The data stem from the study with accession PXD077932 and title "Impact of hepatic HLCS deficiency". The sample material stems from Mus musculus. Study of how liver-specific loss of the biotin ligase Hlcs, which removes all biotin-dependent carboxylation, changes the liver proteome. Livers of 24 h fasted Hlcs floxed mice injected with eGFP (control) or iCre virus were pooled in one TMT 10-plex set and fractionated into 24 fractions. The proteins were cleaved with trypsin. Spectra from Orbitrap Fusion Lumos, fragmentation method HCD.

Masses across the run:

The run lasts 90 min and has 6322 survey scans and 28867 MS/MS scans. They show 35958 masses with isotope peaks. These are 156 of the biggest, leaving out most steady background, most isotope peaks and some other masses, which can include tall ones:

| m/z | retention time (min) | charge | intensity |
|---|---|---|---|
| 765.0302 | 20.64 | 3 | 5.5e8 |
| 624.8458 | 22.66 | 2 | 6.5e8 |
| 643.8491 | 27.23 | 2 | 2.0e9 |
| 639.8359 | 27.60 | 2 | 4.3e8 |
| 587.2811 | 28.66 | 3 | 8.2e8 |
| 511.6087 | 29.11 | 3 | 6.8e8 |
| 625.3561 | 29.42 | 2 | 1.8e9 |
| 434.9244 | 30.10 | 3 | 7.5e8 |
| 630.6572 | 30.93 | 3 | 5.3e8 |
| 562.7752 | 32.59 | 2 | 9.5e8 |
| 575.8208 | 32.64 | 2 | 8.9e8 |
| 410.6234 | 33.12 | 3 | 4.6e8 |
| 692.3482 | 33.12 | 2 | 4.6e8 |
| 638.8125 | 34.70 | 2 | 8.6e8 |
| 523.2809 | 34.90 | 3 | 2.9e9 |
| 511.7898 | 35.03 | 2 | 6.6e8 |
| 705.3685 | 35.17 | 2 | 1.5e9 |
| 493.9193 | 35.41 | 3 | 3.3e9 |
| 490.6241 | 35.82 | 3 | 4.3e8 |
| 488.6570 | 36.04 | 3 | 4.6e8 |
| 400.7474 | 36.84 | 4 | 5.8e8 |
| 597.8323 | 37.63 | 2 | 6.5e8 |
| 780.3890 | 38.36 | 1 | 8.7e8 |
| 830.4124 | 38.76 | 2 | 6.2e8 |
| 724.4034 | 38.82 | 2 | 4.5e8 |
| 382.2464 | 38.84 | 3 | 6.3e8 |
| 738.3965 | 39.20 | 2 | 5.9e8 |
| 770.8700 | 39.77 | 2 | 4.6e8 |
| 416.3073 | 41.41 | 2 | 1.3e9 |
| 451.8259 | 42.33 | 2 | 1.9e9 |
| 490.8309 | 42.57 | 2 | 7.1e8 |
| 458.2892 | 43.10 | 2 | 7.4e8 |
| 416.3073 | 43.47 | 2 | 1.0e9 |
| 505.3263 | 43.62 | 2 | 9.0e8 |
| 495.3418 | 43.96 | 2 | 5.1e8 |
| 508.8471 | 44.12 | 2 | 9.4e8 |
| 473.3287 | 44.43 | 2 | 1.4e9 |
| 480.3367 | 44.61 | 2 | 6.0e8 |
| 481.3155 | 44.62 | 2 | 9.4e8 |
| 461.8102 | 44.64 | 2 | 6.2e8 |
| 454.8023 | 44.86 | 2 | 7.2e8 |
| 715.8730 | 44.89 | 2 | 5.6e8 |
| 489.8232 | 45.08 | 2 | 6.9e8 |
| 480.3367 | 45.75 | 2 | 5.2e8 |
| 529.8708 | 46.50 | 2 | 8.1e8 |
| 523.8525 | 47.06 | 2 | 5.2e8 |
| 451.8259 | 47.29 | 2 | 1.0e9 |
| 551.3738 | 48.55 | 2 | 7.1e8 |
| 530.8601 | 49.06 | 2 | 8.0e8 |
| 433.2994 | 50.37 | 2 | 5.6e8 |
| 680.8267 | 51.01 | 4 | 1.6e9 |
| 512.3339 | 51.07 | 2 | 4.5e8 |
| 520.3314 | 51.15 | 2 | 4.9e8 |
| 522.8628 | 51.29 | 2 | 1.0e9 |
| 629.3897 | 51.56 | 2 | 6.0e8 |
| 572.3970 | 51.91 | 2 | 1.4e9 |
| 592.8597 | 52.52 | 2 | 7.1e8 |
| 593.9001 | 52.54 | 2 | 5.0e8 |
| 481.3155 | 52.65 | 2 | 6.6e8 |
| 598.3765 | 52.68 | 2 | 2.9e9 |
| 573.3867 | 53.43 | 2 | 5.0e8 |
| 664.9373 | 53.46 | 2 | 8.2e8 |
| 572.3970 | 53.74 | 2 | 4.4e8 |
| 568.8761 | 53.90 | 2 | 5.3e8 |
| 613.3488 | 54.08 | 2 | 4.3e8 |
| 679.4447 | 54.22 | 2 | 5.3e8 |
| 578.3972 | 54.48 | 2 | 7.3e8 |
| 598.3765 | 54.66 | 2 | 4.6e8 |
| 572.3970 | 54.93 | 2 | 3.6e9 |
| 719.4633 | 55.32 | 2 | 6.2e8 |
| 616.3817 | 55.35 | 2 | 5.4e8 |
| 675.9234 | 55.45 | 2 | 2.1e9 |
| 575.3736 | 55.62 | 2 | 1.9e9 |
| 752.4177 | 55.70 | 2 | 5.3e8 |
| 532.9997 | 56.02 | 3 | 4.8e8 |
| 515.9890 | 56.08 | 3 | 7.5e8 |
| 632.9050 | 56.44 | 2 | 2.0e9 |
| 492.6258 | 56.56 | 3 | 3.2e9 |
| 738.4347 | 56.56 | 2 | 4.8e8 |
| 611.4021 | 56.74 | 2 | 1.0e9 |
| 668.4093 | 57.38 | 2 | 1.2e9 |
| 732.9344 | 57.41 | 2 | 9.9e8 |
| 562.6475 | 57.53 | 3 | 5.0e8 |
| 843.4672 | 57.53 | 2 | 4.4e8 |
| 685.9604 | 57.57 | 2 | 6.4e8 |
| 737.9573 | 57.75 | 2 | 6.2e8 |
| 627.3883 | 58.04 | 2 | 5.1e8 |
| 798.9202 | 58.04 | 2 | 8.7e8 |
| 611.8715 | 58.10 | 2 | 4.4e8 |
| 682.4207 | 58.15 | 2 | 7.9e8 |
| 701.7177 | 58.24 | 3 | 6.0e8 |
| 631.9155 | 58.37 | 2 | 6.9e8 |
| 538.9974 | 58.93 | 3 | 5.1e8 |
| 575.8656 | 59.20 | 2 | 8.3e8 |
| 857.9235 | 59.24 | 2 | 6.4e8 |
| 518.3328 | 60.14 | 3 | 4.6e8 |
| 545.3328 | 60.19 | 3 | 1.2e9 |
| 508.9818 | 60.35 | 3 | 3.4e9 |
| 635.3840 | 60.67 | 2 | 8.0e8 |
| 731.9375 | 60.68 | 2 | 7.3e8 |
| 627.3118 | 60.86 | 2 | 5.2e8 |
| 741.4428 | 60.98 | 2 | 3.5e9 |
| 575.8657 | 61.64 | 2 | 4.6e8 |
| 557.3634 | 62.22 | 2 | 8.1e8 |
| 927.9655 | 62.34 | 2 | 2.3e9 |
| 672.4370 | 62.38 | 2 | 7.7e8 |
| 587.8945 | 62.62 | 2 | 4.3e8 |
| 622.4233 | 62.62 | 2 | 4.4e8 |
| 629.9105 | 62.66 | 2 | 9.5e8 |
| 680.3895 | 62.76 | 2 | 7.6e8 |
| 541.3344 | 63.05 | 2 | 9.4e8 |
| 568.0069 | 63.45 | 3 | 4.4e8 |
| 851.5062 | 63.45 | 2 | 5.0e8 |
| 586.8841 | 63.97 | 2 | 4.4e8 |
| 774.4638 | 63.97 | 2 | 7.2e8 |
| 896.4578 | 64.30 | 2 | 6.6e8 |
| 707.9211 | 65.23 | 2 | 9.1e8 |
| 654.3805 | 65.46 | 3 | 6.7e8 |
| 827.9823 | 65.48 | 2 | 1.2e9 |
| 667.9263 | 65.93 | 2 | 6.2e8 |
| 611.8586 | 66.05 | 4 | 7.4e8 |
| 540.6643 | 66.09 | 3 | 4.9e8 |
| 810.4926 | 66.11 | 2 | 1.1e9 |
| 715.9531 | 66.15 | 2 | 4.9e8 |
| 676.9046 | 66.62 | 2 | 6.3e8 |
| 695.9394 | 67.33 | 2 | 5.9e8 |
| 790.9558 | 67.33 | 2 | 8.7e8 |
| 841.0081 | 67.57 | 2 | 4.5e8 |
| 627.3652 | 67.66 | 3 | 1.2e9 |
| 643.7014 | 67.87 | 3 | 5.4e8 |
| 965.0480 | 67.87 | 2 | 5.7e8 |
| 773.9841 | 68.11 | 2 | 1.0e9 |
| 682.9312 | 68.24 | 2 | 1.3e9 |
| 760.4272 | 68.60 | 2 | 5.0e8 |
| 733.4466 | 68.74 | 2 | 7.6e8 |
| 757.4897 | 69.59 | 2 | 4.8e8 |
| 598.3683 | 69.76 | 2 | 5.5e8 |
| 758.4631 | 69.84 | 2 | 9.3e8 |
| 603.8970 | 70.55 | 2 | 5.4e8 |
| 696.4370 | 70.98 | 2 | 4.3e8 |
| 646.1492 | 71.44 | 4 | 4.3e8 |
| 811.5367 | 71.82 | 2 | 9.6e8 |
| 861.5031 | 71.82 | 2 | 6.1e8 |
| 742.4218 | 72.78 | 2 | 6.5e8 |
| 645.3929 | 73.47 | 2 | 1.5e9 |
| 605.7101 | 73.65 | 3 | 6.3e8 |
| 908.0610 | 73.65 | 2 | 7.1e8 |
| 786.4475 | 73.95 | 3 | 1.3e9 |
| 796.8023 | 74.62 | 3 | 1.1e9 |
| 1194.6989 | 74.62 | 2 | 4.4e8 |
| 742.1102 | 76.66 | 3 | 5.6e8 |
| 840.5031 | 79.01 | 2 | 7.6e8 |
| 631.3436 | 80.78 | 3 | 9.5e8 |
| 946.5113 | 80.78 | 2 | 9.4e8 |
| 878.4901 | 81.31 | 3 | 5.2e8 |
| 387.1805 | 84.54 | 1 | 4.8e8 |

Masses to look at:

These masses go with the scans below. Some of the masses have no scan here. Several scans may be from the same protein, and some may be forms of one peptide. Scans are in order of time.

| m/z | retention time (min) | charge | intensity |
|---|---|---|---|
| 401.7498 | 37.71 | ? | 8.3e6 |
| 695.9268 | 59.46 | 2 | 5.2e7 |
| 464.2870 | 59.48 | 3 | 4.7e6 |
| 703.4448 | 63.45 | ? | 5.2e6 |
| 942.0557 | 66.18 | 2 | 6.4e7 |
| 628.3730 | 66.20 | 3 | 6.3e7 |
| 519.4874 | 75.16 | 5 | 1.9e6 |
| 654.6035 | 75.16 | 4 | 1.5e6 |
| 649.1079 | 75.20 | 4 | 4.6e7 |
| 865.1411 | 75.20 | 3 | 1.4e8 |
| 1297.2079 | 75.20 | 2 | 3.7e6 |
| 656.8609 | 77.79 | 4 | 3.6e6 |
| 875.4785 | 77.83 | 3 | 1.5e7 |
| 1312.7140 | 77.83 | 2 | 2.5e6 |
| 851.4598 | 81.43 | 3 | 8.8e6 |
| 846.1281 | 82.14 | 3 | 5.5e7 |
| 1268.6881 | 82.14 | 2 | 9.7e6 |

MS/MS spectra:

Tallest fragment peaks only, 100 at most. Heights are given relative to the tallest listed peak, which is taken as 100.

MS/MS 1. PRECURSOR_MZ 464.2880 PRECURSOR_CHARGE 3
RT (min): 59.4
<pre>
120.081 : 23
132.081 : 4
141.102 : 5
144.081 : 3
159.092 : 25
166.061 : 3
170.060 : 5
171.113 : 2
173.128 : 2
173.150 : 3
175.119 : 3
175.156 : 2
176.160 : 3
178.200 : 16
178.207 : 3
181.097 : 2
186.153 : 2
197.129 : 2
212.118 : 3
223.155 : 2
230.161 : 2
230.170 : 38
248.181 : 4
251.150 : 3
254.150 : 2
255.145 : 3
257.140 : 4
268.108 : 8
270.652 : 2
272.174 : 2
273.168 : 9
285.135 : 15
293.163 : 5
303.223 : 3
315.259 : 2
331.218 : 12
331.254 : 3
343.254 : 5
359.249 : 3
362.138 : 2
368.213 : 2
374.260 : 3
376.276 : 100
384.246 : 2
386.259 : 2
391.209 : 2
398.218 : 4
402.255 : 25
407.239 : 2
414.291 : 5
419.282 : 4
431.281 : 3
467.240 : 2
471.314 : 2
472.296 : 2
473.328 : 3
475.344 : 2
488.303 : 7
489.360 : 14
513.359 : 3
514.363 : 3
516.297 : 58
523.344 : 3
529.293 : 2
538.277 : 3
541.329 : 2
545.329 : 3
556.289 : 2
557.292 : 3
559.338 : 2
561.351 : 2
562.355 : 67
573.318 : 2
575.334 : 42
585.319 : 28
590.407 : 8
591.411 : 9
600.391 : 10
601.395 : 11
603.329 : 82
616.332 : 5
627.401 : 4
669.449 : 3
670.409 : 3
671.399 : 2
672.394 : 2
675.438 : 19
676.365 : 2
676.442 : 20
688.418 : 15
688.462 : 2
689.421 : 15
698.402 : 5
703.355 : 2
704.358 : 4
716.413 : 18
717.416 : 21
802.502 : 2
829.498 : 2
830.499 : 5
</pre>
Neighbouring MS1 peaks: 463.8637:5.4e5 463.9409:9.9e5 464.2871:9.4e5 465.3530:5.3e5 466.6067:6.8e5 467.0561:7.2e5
Assignments: 376.28 y1 +K[TMT6plex], 562.36 y2 +W, 675.44 y3 +L, 331.22 b1 +[TMT6plex]-T, 402.26 b2 +A, 516.30 b3 +N, 603.33 b4 +S, 716.41 b5 +L, 829.50 b6 +L, 359.25 y1-NH3, 545.33 y2-NH3, 273.17 y2-NH3^2+, 384.25 b2-H2O, 585.32 b4-H2O, 698.40 b5-H2O, 303.22 a1, 374.26 a2, 488.30 a3, 575.33 a4, 688.42 a5, 159.09 imm(W), 230.17 cleaved tag
Sequences that fit:
  [TMT6plex]-TANSLLWK[TMT6plex] - 0.99
Source protein: Carboxylesterase 1D (Ces1d, Q8VCT4)

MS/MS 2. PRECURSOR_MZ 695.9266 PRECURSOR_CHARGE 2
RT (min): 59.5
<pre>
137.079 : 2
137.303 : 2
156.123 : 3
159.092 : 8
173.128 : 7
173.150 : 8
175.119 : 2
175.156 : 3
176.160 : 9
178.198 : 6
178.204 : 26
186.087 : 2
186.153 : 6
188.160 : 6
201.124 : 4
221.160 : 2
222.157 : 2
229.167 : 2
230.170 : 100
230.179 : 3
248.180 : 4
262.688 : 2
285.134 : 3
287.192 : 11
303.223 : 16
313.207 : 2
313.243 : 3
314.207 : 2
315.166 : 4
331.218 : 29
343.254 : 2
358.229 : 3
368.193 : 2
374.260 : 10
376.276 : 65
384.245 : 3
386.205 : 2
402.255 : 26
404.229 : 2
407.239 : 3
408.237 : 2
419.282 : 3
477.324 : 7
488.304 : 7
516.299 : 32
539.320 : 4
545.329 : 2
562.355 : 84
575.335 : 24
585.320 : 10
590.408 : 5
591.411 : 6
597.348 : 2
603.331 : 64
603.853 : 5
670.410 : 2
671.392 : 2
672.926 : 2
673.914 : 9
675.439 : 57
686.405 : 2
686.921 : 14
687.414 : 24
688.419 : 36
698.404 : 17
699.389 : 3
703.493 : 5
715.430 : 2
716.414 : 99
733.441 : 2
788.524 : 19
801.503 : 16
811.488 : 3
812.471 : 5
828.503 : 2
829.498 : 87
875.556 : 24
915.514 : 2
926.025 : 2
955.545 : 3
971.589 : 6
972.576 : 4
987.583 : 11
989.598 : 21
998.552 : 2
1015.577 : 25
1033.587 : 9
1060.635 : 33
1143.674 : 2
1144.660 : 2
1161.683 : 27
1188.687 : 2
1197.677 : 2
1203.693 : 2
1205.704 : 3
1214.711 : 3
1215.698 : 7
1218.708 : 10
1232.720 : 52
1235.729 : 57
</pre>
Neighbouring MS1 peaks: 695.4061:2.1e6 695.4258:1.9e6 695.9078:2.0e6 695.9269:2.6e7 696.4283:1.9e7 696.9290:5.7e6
The same neutral mass as scan 1, at another charge and at about the same time. The peaks in common include scan 1's b2, b3, b4, b5, b6, y1, y2 and y3.
Assignments: 376.28 y1 +K[TMT6plex], 562.36 y2 +W, 675.44 y3 +L, 788.52 y4 +L, 875.56 y5 +S, 989.60 y6 +N, 1060.64 y7 +A, 331.22 b1 +[TMT6plex]-T, 402.26 b2 +A, 516.30 b3 +N, 603.33 b4 +S, 716.41 b5 +L, 829.50 b6 +L, 1015.58 b7 +W, 545.33 y2-NH3, 971.59 y6-H2O, 972.58 y6-NH3, 384.25 b2-H2O, 585.32 b4-H2O, 698.40 b5-H2O, 699.39 b5-NH3, 811.49 b6-H2O, 812.47 b6-NH3, 998.55 b7-NH3, 303.22 a1, 374.26 a2, 488.30 a3, 575.34 a4, 688.42 a5, 801.50 a6, 987.58 a7, 686.92 p-H2O^2+, 687.41 p-NH3^2+, 173.13 int SL-CO, 186.09 int AN, 201.12 int SL, 314.21 int SLL, 315.17 int NSL, 386.21 int ANSL, 159.09 imm(W), 230.17 cleaved tag
Sequences that fit:
  [TMT6plex]-TANSLLWK[TMT6plex] - 0.99
Source protein: Carboxylesterase 1D (Ces1d, Q8VCT4)

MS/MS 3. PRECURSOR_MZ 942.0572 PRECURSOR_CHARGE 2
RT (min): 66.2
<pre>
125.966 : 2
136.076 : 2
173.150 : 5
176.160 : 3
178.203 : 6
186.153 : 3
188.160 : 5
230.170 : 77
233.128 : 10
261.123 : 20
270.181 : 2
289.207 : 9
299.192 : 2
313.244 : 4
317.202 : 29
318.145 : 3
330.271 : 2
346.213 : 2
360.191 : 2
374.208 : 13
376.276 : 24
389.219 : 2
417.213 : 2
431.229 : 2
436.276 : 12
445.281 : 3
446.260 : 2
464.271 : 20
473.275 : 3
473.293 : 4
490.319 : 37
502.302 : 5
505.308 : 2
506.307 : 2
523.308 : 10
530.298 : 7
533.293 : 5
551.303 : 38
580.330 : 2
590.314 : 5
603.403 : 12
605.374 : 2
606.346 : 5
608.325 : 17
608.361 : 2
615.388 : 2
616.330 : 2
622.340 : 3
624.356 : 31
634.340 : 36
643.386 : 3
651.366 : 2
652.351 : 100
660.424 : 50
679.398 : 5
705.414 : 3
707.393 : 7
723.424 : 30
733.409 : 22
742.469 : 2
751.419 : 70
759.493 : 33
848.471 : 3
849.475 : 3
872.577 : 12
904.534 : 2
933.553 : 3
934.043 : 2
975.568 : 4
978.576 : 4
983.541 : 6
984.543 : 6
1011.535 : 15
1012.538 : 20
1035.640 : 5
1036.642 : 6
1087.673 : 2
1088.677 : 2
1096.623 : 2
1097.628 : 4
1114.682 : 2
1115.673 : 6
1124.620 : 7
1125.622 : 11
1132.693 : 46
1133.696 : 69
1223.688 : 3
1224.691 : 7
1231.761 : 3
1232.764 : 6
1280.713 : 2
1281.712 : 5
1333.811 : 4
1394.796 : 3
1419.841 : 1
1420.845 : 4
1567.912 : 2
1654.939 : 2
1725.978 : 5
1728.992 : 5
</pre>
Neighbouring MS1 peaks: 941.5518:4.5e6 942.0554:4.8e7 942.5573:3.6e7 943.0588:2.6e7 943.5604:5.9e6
Assignments: 376.28 y1 +K[TMT6plex], 490.32 y2 +N, 603.40 y3 +I, 660.42 y4 +G, 759.49 y5 +V, 872.58 y6 +I, 1035.64 y7 +Y, 1132.69 y8 +P, 1231.76 y9 +V, 1419.84 y11 +ST, 317.20 b1 +[TMT6plex]-S, 464.27 b2 +F, 551.30 b3 +S, 652.35 b4 +T, 751.42 b5 +V, 848.47 b6 +P, 1011.54 b7 +Y, 1124.62 b8 +I, 1223.69 b9 +V, 1280.71 b10 +G, 473.29 y2-NH3, 742.47 y5-NH3, 1115.67 y8-NH3, 446.26 b2-H2O, 533.29 b3-H2O, 634.34 b4-H2O, 733.41 b5-H2O, 289.21 a1, 436.28 a2, 523.31 a3, 624.36 a4, 723.42 a5, 983.54 a7, 1096.62 a8, 233.13 int PY-CO, 261.12 int PY, 270.18 int IVG, 360.19 int VPY, 374.21 int PYI, 473.28 int VPYI, 530.30 int PYIVG, 643.39 int PYIVGI, 136.08 imm(Y), 230.17 cleaved tag, 849.48 b6 isotope, 984.54 a7 isotope, 1036.64 y7 isotope
Sequences that fit:
  [TMT6plex]-SFSTVPYIVGINK[TMT6plex] - 0.99
Source protein: Carboxylesterase 1D (Ces1d, Q8VCT4)

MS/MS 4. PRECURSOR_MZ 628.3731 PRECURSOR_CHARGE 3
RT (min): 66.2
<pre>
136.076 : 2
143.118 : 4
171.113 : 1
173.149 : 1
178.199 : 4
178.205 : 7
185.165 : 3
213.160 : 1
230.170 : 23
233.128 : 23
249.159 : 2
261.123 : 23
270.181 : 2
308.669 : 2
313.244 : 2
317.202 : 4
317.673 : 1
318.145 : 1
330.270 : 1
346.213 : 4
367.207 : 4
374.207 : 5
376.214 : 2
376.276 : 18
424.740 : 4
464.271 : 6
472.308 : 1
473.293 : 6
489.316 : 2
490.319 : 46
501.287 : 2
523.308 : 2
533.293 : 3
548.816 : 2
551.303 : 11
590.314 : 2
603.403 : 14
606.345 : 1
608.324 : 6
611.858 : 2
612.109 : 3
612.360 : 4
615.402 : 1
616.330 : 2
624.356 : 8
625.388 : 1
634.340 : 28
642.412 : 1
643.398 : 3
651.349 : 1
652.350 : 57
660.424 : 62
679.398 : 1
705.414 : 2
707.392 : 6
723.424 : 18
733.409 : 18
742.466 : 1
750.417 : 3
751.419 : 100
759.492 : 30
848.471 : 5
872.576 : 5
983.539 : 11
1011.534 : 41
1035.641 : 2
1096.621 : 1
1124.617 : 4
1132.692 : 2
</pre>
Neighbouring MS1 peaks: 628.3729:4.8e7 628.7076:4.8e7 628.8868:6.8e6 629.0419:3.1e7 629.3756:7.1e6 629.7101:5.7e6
The same neutral mass as scan 3, at another charge and at about the same time. The peaks in common include scan 3's y1, y2, y3, y4, y5, y6, y7 and y8.
Assignments: 376.28 y1 +K[TMT6plex], 490.32 y2 +N, 603.40 y3 +I, 660.42 y4 +G, 759.49 y5 +V, 872.58 y6 +I, 1035.64 y7 +Y, 1132.69 y8 +P, 317.20 b1 +[TMT6plex]-S, 464.27 b2 +F, 551.30 b3 +S, 652.35 b4 +T, 751.42 b5 +V, 848.47 b6 +P, 1011.53 b7 +Y, 1124.62 b8 +I, 472.31 y2-H2O, 473.29 y2-NH3, 642.41 y4-H2O, 643.40 y4-NH3, 742.47 y5-NH3, 533.29 b3-H2O, 634.34 b4-H2O, 733.41 b5-H2O, 523.31 a3, 624.36 a4, 723.42 a5, 983.54 a7, 1096.62 a8, 143.12 int GI-CO, 171.11 int GI, 185.17 int IV-CO, 213.16 int IV, 233.13 int PY-CO, 261.12 int PY, 270.18 int IVG, 374.21 int PYI, 136.08 imm(Y), 230.17 cleaved tag
Sequences that fit:
  [TMT6plex]-SFSTVPYIVGINK[TMT6plex] - 0.99
Source protein: Carboxylesterase 1D (Ces1d, Q8VCT4)

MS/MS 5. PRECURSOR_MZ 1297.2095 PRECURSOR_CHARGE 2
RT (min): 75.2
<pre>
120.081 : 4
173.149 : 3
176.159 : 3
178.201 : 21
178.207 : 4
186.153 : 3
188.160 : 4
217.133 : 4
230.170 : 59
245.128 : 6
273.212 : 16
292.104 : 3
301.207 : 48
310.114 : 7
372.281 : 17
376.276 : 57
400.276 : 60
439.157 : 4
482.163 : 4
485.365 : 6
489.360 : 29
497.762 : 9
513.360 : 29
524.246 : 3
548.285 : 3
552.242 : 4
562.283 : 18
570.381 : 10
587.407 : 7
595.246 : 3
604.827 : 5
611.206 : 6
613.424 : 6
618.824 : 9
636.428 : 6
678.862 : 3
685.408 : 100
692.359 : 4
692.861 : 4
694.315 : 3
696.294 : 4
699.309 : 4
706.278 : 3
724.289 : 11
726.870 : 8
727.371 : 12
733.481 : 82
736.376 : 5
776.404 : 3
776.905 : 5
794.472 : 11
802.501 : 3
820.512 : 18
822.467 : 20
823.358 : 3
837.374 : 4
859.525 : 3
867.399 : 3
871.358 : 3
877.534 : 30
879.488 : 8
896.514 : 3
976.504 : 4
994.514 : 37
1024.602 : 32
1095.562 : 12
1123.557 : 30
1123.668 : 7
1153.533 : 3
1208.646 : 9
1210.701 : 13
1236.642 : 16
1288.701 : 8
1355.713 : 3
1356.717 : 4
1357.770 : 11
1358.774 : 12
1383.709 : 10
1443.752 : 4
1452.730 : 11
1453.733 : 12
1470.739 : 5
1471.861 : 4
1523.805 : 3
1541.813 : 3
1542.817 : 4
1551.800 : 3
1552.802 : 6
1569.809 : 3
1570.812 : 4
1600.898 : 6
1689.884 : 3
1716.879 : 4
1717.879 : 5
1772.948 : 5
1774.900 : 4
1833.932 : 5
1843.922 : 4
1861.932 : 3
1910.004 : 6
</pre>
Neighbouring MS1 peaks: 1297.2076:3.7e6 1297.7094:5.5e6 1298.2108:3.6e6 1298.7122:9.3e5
Assignments: 376.28 y1 +K[TMT6plex], 489.36 y2 +L, 636.43 y3 +F, 733.48 y4 +P, 820.51 y5 +S, 877.53 y6 +G, 1024.60 y7 +F, 1123.67 y8 +V, 1210.70 y9 +S, 1357.77 y10 +F, 301.21 b1 +[TMT6plex]-A, 400.28 b2 +V, 513.36 b3 +I, 570.38 b4 +G, 685.41 b5 +D, 822.47 b6 +H, 879.49 b7 +G, 994.51 b8 +D, 1123.56 b9 +E, 1236.64 b10 +I, 618.82 b10^2+, 1383.71 b11 +F, 692.36 b11^2+, 1470.74 b12 +S, 1569.81 b13 +V, 1716.88 b14 +F, 802.50 y5-H2O, 859.53 y6-H2O, 976.50 b8-H2O, 1452.73 b12-H2O, 726.87 b12-H2O^2+, 1551.80 b13-H2O, 776.40 b13-H2O^2+, 273.21 a1, 372.28 a2, 485.37 a3, 794.47 a6, 1095.56 a9, 1208.65 a10, 1355.71 a11, 1541.81 a13, 1288.70 p-NH3^2+, 217.13 int PF-CO, 245.13 int PF, 310.11 int GDH, 439.16 int HGDE, 120.08 imm(F), 230.17 cleaved tag, 692.86 b11^2+ isotope, 727.37 b12-H2O^2+ isotope, 776.91 b13-H2O^2+ isotope, 1356.72 a11 isotope, 1358.77 y10 isotope, 1453.73 b12-H2O isotope, 1542.82 a13 isotope, 1552.80 b13-H2O isotope, 1570.81 b13 isotope, 1717.88 b14 isotope
Sequences that fit:
  [TMT6plex]-AVIGDHGDEIFSVFGSPFLK[TMT6plex] - 0.99
Source protein: Carboxylesterase 1D (Ces1d, Q8VCT4)

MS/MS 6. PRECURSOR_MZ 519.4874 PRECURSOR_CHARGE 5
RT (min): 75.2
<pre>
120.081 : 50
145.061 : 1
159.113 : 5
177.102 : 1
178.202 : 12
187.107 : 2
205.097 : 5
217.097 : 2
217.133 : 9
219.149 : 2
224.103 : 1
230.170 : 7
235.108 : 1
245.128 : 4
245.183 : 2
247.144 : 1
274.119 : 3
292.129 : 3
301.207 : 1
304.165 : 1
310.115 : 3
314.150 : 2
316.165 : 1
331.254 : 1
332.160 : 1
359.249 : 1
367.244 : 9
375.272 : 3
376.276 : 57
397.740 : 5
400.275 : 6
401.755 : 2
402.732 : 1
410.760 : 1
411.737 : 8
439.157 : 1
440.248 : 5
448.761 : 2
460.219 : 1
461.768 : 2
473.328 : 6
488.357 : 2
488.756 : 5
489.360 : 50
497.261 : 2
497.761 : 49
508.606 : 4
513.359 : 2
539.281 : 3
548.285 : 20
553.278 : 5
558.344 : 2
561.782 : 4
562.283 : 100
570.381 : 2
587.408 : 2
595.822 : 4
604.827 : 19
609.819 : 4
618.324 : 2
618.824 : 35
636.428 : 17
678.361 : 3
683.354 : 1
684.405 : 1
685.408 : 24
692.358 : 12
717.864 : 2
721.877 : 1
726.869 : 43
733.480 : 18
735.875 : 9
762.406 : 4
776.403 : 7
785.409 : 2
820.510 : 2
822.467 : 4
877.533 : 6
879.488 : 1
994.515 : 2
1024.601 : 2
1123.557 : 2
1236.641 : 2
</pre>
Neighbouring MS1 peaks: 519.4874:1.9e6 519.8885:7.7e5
Same neutral mass as scan 5, in a different charge state and at about the same time. Shared peaks include that scan's b11^2+, y1, y2, y3, y4, y5, y6 and y7.
Assignments: 376.28 y1 +K[TMT6plex], 489.36 y2 +L, 245.18 y2^2+, 636.43 y3 +F, 733.48 y4 +P, 367.24 y4^2+, 820.51 y5 +S, 410.76 y5^2+, 877.53 y6 +G, 1024.60 y7 +F, 301.21 b1 +[TMT6plex]-A, 400.28 b2 +V, 513.36 b3 +I, 570.38 b4 +G, 685.41 b5 +D, 822.47 b6 +H, 411.74 b6^2+, 879.49 b7 +G, 440.25 b7^2+, 994.52 b8 +D, 497.76 b8^2+, 1123.56 b9 +E, 562.28 b9^2+, 1236.64 b10 +I, 618.82 b10^2+, 692.36 b11^2+ +F, 735.88 b12^2+ +S, 785.41 b13^2+ +V, 359.25 y1-NH3, 401.76 y5-H2O^2+, 402.73 b6-H2O^2+, 488.76 b8-H2O^2+, 553.28 b9-H2O^2+, 609.82 b10-H2O^2+, 683.35 b11-H2O^2+, 726.87 b12-H2O^2+, 776.40 b13-H2O^2+, 145.06 int GS, 159.11 int SV-CO, 177.10 int FG-CO, 187.11 int SV, 205.10 int FG, 217.10 int FS-H2O, 217.13 int PF-CO, 219.15 int VF-CO, 235.11 int FS, 245.13 int PF, 247.14 int VF, 274.12 int FGS-H2O, 292.13 int FGS, 304.17 int VFG, 310.12 int GDH, 314.15 int SPF-H2O, 332.16 int SPF, 439.16 int HGDE, 120.08 imm(F), 230.17 cleaved tag
Sequences that fit:
  [TMT6plex]-AVIGDHGDEIFSVFGSPFLK[TMT6plex] - 0.99
Source protein: Carboxylesterase 1D (Ces1d, Q8VCT4)

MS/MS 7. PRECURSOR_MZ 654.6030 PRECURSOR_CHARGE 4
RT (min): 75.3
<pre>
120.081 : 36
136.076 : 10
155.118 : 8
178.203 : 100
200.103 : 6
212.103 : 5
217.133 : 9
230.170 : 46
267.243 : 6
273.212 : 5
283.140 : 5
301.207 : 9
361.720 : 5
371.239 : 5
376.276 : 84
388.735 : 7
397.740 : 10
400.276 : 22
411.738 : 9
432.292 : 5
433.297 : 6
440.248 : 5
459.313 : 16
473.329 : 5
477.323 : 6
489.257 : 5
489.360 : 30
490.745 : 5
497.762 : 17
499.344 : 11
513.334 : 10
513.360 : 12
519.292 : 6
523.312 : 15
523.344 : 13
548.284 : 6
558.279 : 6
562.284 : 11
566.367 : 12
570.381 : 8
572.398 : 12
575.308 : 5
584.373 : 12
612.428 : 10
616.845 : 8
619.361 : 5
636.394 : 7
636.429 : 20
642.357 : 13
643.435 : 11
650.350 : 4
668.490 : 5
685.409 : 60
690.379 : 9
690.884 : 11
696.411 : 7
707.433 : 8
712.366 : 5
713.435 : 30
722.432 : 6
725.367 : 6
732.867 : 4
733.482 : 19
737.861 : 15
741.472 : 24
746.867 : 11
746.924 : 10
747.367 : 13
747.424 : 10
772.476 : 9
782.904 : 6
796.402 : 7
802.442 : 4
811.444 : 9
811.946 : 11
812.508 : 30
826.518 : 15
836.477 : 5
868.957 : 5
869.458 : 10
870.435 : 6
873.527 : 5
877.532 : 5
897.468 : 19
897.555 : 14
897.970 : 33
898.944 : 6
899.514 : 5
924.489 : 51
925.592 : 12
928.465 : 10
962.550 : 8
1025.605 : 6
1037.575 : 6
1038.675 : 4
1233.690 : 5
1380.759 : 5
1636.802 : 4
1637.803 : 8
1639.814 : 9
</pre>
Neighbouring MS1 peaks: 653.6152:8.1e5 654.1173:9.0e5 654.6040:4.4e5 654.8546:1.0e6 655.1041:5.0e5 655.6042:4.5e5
Assignments: none made
Sequences that fit: unknown

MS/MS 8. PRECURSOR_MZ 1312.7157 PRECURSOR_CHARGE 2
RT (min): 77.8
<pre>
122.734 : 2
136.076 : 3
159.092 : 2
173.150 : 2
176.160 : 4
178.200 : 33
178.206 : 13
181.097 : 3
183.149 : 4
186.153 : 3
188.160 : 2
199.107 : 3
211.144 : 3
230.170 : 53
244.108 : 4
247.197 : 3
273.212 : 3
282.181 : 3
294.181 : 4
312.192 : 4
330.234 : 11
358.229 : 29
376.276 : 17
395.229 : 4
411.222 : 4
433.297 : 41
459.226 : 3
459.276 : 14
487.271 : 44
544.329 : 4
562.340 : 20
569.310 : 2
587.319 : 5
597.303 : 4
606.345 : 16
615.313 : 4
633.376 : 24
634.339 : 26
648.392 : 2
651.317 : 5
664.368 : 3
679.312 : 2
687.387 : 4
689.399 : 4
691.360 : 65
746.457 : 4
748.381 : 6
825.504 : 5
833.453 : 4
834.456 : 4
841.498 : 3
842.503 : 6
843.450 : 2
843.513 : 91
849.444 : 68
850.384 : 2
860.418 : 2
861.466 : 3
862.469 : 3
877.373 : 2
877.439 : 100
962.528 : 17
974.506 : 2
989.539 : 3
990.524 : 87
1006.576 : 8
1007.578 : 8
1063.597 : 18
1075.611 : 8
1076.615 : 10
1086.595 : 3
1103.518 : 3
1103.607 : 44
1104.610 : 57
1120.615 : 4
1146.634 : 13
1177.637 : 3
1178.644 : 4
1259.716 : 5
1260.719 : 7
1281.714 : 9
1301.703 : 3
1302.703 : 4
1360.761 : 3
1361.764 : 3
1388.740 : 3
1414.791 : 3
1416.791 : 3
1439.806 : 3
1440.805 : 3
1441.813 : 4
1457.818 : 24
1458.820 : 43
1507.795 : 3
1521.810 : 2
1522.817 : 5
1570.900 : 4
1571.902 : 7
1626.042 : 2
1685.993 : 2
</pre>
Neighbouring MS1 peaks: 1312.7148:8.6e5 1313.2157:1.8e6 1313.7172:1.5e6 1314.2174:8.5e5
Assignments: 376.28 y1 +K[TMT6plex], 433.30 y2 +G, 562.34 y3 +E, 633.38 y4 +A, 746.46 y5 +L, 843.51 y6 +P, 1006.58 y7 +Y, 1063.60 y8 +G, 1521.81 y12, 358.23 b1 +[TMT6plex]-Q, 487.27 b2 +E, 634.34 b3 +F, 691.36 b4 +G, 877.44 b5 +W, 990.52 b6 +I, 1103.61 b7 +I, 1301.70 b9 +PT, 1414.79 b10 +L, 544.33 y3-H2O, 825.50 y6-H2O, 1146.63 y9-CH4SO, 597.30 y9-NH3^2+, 1259.72 y10-CH4SO, 1360.76 y11-CH4SO, 1457.82 y12-CH4SO, 1570.90 y13-CH4SO, 860.42 b5-NH3, 330.23 a1, 459.28 a2, 606.35 a3, 849.44 a5, 962.53 a6, 1075.61 a7, 181.10 int PT-H2O, 183.15 int IP-CO, 199.11 int PT, 211.14 int IP, 244.11 int GW, 282.18 int PLA, 294.18 int IPT-H2O, 312.19 int IPT, 411.22 int PLAE, 459.23 int PTLM[Oxidation], 679.31 int PTLM[Oxidation]GY, 136.08 imm(Y), 159.09 imm(W), 230.17 cleaved tag, 1007.58 y7 isotope, 1076.62 a7 isotope, 1104.61 b7 isotope, 1260.72 y10-CH4SO isotope, 1302.70 b9 isotope, 1361.76 y11-CH4SO isotope
Sequences that fit:
  [TMT6plex]-QEFGWIIPTLM[Oxidation]GYPLAEGK[TMT6plex] - 0.99
Source protein: Carboxylesterase 1D (Ces1d, Q8VCT4)

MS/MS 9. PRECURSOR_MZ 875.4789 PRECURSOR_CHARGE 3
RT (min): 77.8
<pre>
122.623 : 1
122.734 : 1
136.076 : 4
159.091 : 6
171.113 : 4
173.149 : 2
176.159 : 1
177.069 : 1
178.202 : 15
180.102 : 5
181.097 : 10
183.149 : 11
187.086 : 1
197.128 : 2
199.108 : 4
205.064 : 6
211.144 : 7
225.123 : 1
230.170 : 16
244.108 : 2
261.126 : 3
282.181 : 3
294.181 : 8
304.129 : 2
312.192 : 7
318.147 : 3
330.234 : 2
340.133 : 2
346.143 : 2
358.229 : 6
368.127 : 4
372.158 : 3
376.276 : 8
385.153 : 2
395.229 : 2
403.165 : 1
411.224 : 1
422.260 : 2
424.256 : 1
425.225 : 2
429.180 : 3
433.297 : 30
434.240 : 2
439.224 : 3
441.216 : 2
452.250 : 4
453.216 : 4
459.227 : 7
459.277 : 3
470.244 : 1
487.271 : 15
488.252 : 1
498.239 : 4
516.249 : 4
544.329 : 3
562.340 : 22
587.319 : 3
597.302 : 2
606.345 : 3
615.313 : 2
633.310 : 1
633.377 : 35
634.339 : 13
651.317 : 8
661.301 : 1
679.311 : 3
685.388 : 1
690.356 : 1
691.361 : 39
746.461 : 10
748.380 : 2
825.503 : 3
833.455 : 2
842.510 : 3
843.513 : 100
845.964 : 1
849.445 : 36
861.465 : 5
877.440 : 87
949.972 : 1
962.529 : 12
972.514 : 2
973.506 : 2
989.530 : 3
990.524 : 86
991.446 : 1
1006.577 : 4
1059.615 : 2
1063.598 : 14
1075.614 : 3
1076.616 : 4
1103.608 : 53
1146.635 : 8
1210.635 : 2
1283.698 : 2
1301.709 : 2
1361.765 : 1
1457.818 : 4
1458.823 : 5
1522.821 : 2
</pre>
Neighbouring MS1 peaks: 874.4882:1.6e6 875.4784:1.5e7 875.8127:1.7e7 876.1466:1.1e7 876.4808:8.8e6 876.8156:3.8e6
The same neutral mass as scan 8, in a different charge state and at about the same time. Shared peaks include scan 8's y1, y2, y3, y4, y5, y6, y7 and y8.
Assignments: 376.28 y1 +K[TMT6plex], 433.30 y2 +G, 562.34 y3 +E, 633.38 y4 +A, 746.46 y5 +L, 843.51 y6 +P, 422.26 y6^2+, 1006.58 y7 +Y, 1063.60 y8 +G, 1210.64 y9 +M[Oxidation], 358.23 b1 +[TMT6plex]-Q, 487.27 b2 +E, 634.34 b3 +F, 691.36 b4 +G, 877.44 b5 +W, 990.52 b6 +I, 1103.61 b7 +I, 1301.71 b9 +PT, 544.33 y3-H2O, 825.50 y6-H2O, 1146.64 y9-CH4SO, 597.30 y9-NH3^2+, 1457.82 y12-CH4SO, 470.24 b2-NH3, 972.51 b6-H2O, 973.51 b6-NH3, 1283.70 b9-H2O, 330.23 a1, 459.28 a2, 606.35 a3, 849.45 a5, 962.53 a6, 1075.61 a7, 171.11 int PT-CO, 177.07 int M[Oxidation]G-CO, 181.10 int PT-H2O, 183.15 int IP-CO, 199.11 int PT, 205.06 int M[Oxidation]G, 211.14 int IP, 244.11 int GW, 261.13 int LM[Oxidation], 282.18 int PLA, 294.18 int IPT-H2O, 312.19 int IPT, 318.15 int LM[Oxidation]G, 368.13 int M[Oxidation]GY, 411.22 int PLAE, 459.23 int PTLM[Oxidation], 516.25 int PTLM[Oxidation]G, 679.31 int PTLM[Oxidation]GY, 136.08 imm(Y), 159.09 imm(W), 230.17 cleaved tag, 1076.62 a7 isotope, 1458.82 y12-CH4SO isotope
Sequences that fit:
  [TMT6plex]-QEFGWIIPTLM[Oxidation]GYPLAEGK[TMT6plex] - 0.99
Source protein: Carboxylesterase 1D (Ces1d, Q8VCT4)

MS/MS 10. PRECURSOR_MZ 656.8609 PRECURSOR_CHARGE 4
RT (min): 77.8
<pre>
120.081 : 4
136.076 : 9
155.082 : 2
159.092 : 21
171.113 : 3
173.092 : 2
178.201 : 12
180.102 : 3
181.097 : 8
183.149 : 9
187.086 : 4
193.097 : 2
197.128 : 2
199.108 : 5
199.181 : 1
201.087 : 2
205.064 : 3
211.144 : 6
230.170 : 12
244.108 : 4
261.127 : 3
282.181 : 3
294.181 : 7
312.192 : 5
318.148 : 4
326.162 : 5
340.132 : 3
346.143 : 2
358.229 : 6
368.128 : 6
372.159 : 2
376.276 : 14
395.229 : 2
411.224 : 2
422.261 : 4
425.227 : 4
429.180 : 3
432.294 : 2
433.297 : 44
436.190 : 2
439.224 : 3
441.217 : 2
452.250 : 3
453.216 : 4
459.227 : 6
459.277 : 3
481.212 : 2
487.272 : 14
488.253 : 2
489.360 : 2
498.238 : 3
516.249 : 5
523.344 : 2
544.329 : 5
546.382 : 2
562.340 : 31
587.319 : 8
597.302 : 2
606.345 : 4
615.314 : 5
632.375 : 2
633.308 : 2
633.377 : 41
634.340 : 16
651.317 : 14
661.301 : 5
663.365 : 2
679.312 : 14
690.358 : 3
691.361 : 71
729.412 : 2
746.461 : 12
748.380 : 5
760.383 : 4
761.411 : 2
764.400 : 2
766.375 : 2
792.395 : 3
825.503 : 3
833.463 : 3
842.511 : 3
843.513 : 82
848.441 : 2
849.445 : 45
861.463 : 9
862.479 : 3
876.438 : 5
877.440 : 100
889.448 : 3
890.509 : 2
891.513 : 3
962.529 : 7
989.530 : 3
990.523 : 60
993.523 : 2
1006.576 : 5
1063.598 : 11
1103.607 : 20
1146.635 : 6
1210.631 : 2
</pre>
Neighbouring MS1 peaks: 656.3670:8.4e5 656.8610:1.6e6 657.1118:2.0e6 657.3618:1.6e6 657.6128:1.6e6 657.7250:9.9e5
Same neutral mass as scan 9, at another charge and at about the same time. The peaks in common include scan 9's y3, y4, y5, y6, y6^2+, y7, y8 and y9.
Assignments: 376.28 y1 +K[TMT6plex], 433.30 y2 +G, 562.34 y3 +E, 633.38 y4 +A, 746.46 y5 +L, 843.51 y6 +P, 422.26 y6^2+, 1006.58 y7 +Y, 1063.60 y8 +G, 1210.63 y9 +M[Oxidation], 761.41 y12^2+ +PTL, 358.23 b1 +[TMT6plex]-Q, 487.27 b2 +E, 634.34 b3 +F, 691.36 b4 +G, 877.44 b5 +W, 990.52 b6 +I, 1103.61 b7 +I, 544.33 y3-H2O, 825.50 y6-H2O, 1146.64 y9-CH4SO, 597.30 y9-NH3^2+, 729.41 y12-CH4SO^2+, 459.28 a2, 606.35 a3, 663.37 a4, 849.45 a5, 962.53 a6, 171.11 int PT-CO, 173.09 int AE-CO, 181.10 int PT-H2O, 183.15 int IP-CO, 199.11 int PT, 201.09 int AE, 205.06 int M[Oxidation]G, 211.14 int IP, 244.11 int GW, 261.13 int LM[Oxidation], 282.18 int PLA, 294.18 int IPT-H2O, 312.19 int IPT, 318.15 int LM[Oxidation]G, 368.13 int M[Oxidation]GY, 411.22 int PLAE, 459.23 int PTLM[Oxidation], 481.21 int LM[Oxidation]GY, 516.25 int PTLM[Oxidation]G, 679.31 int PTLM[Oxidation]GY, 120.08 imm(F), 136.08 imm(Y), 159.09 imm(W), 230.17 cleaved tag
Sequences that fit:
  [TMT6plex]-QEFGWIIPTLM[Oxidation]GYPLAEGK[TMT6plex] - 0.99
Source protein: Carboxylesterase 1D (Ces1d, Q8VCT4)

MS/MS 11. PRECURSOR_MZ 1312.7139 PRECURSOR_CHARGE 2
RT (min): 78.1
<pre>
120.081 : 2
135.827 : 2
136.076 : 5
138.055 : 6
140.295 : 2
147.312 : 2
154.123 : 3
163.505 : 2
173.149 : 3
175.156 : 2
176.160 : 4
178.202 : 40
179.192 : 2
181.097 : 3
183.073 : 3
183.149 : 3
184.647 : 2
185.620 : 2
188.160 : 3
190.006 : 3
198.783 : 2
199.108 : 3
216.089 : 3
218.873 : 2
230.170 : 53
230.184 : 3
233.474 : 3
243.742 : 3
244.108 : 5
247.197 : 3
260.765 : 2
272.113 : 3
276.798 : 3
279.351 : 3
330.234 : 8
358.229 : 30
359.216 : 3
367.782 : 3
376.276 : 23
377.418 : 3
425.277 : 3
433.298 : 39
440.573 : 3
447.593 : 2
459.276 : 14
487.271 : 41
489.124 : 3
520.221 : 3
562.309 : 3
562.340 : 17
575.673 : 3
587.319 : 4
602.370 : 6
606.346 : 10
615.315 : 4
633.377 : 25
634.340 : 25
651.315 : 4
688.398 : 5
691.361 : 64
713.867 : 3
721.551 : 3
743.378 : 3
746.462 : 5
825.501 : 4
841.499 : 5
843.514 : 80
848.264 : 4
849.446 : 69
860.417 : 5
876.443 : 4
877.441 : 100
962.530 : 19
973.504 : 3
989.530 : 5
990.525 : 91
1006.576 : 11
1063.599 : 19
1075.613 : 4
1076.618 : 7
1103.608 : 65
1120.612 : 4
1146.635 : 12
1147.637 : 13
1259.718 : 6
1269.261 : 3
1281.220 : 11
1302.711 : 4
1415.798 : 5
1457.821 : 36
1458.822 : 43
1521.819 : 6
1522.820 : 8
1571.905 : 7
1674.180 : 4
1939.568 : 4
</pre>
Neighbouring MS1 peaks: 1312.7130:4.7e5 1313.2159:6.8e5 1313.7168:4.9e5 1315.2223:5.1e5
The same neutral mass as scan 10, in a different charge state and at about the same time. The peaks in common include scan 10's y1, y2, y3, y4, y5, y6, y7 and y8.
Assignments: 376.28 y1 +K[TMT6plex], 433.30 y2 +G, 562.34 y3 +E, 633.38 y4 +A, 746.46 y5 +L, 843.51 y6 +P, 1006.58 y7 +Y, 1063.60 y8 +G, 1521.82 y12, 358.23 b1 +[TMT6plex]-Q, 487.27 b2 +E, 634.34 b3 +F, 691.36 b4 +G, 877.44 b5 +W, 990.53 b6 +I, 1103.61 b7 +I, 825.50 y6-H2O, 1146.64 y9-CH4SO, 1259.72 y10-CH4SO, 1457.82 y12-CH4SO, 860.42 b5-NH3, 973.50 b6-NH3, 330.23 a1, 459.28 a2, 606.35 a3, 849.45 a5, 962.53 a6, 1075.61 a7, 181.10 int PT-H2O, 199.11 int PT, 244.11 int GW, 425.28 int IIPT, 520.22 int EFGW, 120.08 imm(F), 136.08 imm(Y), 230.17 cleaved tag, 1147.64 y9-CH4SO isotope, 1458.82 y12-CH4SO isotope, 1522.82 y12 isotope
Sequences that fit:
  [TMT6plex]-QEFGWIIPTLM[Oxidation]GYPLAEGK[TMT6plex] - 0.99
Source protein: Carboxylesterase 1D (Ces1d, Q8VCT4)

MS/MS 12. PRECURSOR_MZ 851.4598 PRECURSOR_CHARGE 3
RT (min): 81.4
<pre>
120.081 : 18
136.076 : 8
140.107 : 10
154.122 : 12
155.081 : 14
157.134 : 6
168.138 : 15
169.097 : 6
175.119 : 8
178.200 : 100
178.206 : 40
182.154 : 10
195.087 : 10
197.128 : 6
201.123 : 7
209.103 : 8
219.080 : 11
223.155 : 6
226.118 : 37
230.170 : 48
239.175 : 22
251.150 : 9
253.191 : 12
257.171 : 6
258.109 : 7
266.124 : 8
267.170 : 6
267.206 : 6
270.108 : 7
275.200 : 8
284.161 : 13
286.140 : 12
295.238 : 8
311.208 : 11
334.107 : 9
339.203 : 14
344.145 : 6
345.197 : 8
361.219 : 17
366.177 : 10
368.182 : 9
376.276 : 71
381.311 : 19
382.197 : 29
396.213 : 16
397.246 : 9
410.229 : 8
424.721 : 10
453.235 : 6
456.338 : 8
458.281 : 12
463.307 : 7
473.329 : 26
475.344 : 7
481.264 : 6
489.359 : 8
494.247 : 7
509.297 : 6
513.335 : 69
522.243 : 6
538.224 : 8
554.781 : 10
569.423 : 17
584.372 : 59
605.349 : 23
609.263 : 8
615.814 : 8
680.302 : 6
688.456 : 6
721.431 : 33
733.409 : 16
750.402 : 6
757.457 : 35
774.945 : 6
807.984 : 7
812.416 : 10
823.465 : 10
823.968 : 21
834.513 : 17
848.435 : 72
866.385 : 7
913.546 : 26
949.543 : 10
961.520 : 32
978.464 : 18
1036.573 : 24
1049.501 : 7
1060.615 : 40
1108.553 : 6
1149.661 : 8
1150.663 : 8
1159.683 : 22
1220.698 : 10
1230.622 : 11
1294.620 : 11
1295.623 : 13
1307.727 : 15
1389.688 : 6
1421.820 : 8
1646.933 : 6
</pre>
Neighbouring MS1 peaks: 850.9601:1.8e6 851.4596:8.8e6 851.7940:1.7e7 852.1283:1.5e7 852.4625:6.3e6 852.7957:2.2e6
Assignments: 175.12 y1 +R, 361.22 y3 +VS, 757.46 y7, 913.55 y9 +GV, 1060.62 y10 +F, 1159.68 y11 +V, 345.20 b1 +[TMT6plex]-D, 458.28 b2 +L, 605.35 b3 +F, 733.41 b4 +Q, 848.44 b5 +D, 961.52 b6 +L, 1108.55 b7 +M[Oxidation], 1294.62 b9 +AD, 1230.62 b9-CH4SO, 284.16 int VPS, 286.14 int ADV, 334.11 int M[Oxidation]AD, 397.25 int PSVI, 120.08 imm(F), 230.17 cleaved tag, 1295.62 b9 isotope
Sequences that fit:
  [TMT6plex]-DLFQDLM[Oxidation]ADVVFGVPSVIVSR - 0.99
Source protein: Carboxylesterase 1D (Ces1d, Q8VCT4)

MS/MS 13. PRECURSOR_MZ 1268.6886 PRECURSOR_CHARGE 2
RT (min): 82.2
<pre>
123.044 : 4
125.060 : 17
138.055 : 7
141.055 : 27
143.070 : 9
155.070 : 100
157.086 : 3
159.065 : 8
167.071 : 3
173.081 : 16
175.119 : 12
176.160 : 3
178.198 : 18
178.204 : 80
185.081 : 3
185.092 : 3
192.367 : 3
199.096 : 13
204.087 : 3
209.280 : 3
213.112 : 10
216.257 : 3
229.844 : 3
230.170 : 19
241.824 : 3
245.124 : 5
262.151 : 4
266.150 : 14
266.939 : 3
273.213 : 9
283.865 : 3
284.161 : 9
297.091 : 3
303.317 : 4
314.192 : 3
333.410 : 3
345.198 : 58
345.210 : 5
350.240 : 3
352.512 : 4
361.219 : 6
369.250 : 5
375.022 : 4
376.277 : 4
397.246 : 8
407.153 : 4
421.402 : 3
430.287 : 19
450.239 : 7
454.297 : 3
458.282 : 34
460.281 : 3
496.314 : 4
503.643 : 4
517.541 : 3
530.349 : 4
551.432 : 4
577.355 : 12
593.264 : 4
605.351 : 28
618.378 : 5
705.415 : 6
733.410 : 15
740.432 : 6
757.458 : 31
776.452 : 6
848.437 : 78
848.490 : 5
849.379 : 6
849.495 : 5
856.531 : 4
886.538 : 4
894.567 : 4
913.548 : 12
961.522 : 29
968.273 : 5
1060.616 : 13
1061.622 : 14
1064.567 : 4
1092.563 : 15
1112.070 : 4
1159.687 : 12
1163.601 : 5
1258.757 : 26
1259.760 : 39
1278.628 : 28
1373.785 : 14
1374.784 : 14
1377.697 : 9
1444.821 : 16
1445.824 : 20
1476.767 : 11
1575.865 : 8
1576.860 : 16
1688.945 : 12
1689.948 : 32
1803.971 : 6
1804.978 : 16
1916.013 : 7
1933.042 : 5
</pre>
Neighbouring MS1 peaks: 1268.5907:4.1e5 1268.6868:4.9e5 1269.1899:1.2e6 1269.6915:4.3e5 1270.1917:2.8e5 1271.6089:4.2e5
Compared with scan 12, this peptide measures about 15.99 Da lighter. Shared peaks include that scan's b5, b6, y1, y3, y7, y9, y10 and y11. Shifted by that mass: that scan's b7 to 1092.56, b9 to 1278.63.
Assignments: 175.12 y1 +R, 262.15 y2 +S, 361.22 y3 +V, 757.46 y7, 856.53 y8 +V, 913.55 y9 +G, 1060.62 y10 +F, 1159.69 y11 +V, 1258.76 y12 +V, 1373.79 y13 +D, 1444.82 y14 +A, 1575.87 y15 +M, 1688.95 y16 +L, 1803.97 y17 +D, 345.20 b1 +[TMT6plex]-D, 458.28 b2 +L, 605.35 b3 +F, 733.41 b4 +Q, 848.44 b5 +D, 961.52 b6 +L, 1092.56 b7 +M, 1163.60 b8 +A, 1278.63 b9 +D, 1377.70 b10 +V, 1476.77 b11 +V, 245.12 y2-NH3, 740.43 y7-NH3, 430.29 a2, 577.36 a3, 705.42 a4, 1064.57 a7, 185.09 int PS, 266.15 int VPS-H2O, 284.16 int VPS, 397.25 int PSVI, 496.31 int PSVIV, 230.17 cleaved tag, 1061.62 y10 isotope, 1259.76 y12 isotope, 1374.78 y13 isotope, 1445.82 y14 isotope
Sequences that fit:
  [TMT6plex]-DLFQDLMADVVFGVPSVIVSR - 0.99
Source protein: Carboxylesterase 1D (Ces1d, Q8VCT4)

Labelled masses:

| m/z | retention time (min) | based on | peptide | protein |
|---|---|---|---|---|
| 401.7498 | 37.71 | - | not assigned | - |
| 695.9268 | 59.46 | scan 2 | [TMT6plex]-TANSLLWK[TMT6plex] | Ces1d |
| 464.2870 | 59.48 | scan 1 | [TMT6plex]-TANSLLWK[TMT6plex] | Ces1d |
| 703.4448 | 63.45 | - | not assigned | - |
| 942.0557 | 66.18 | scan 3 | [TMT6plex]-SFSTVPYIVGINK[TMT6plex] | Ces1d |
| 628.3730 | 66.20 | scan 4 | [TMT6plex]-SFSTVPYIVGINK[TMT6plex] | Ces1d |
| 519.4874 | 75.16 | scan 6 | [TMT6plex]-AVIGDHGDEIFSVFGSPFLK[TMT6plex] | Ces1d |
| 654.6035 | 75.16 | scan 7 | not assigned | - |
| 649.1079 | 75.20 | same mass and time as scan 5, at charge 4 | [TMT6plex]-AVIGDHGDEIFSVFGSPFLK[TMT6plex] | Ces1d |
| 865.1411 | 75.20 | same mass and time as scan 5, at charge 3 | [TMT6plex]-AVIGDHGDEIFSVFGSPFLK[TMT6plex] | Ces1d |
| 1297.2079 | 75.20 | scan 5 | [TMT6plex]-AVIGDHGDEIFSVFGSPFLK[TMT6plex] | Ces1d |
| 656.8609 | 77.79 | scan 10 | [TMT6plex]-QEFGWIIPTLM[Oxidation]GYPLAEGK[TMT6plex] | Ces1d |
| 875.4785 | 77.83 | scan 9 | [TMT6plex]-QEFGWIIPTLM[Oxidation]GYPLAEGK[TMT6plex] | Ces1d |
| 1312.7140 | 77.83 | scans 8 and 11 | [TMT6plex]-QEFGWIIPTLM[Oxidation]GYPLAEGK[TMT6plex] | Ces1d |
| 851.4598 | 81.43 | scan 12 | [TMT6plex]-DLFQDLM[Oxidation]ADVVFGVPSVIVSR | Ces1d |
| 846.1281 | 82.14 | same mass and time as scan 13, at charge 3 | [TMT6plex]-DLFQDLMADVVFGVPSVIVSR | Ces1d |
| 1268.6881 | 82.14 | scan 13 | [TMT6plex]-DLFQDLMADVVFGVPSVIVSR | Ces1d |

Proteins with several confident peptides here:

- Scans 1, 2, 3, 4, 5, 6, 8, 9, 10, 11, 12 and 13: 5 peptides of Carboxylesterase 1D (Ces1d, Q8VCT4). These scans cover residues 339-370, 375-382, 413-433 and 461-480 of its 565 residues.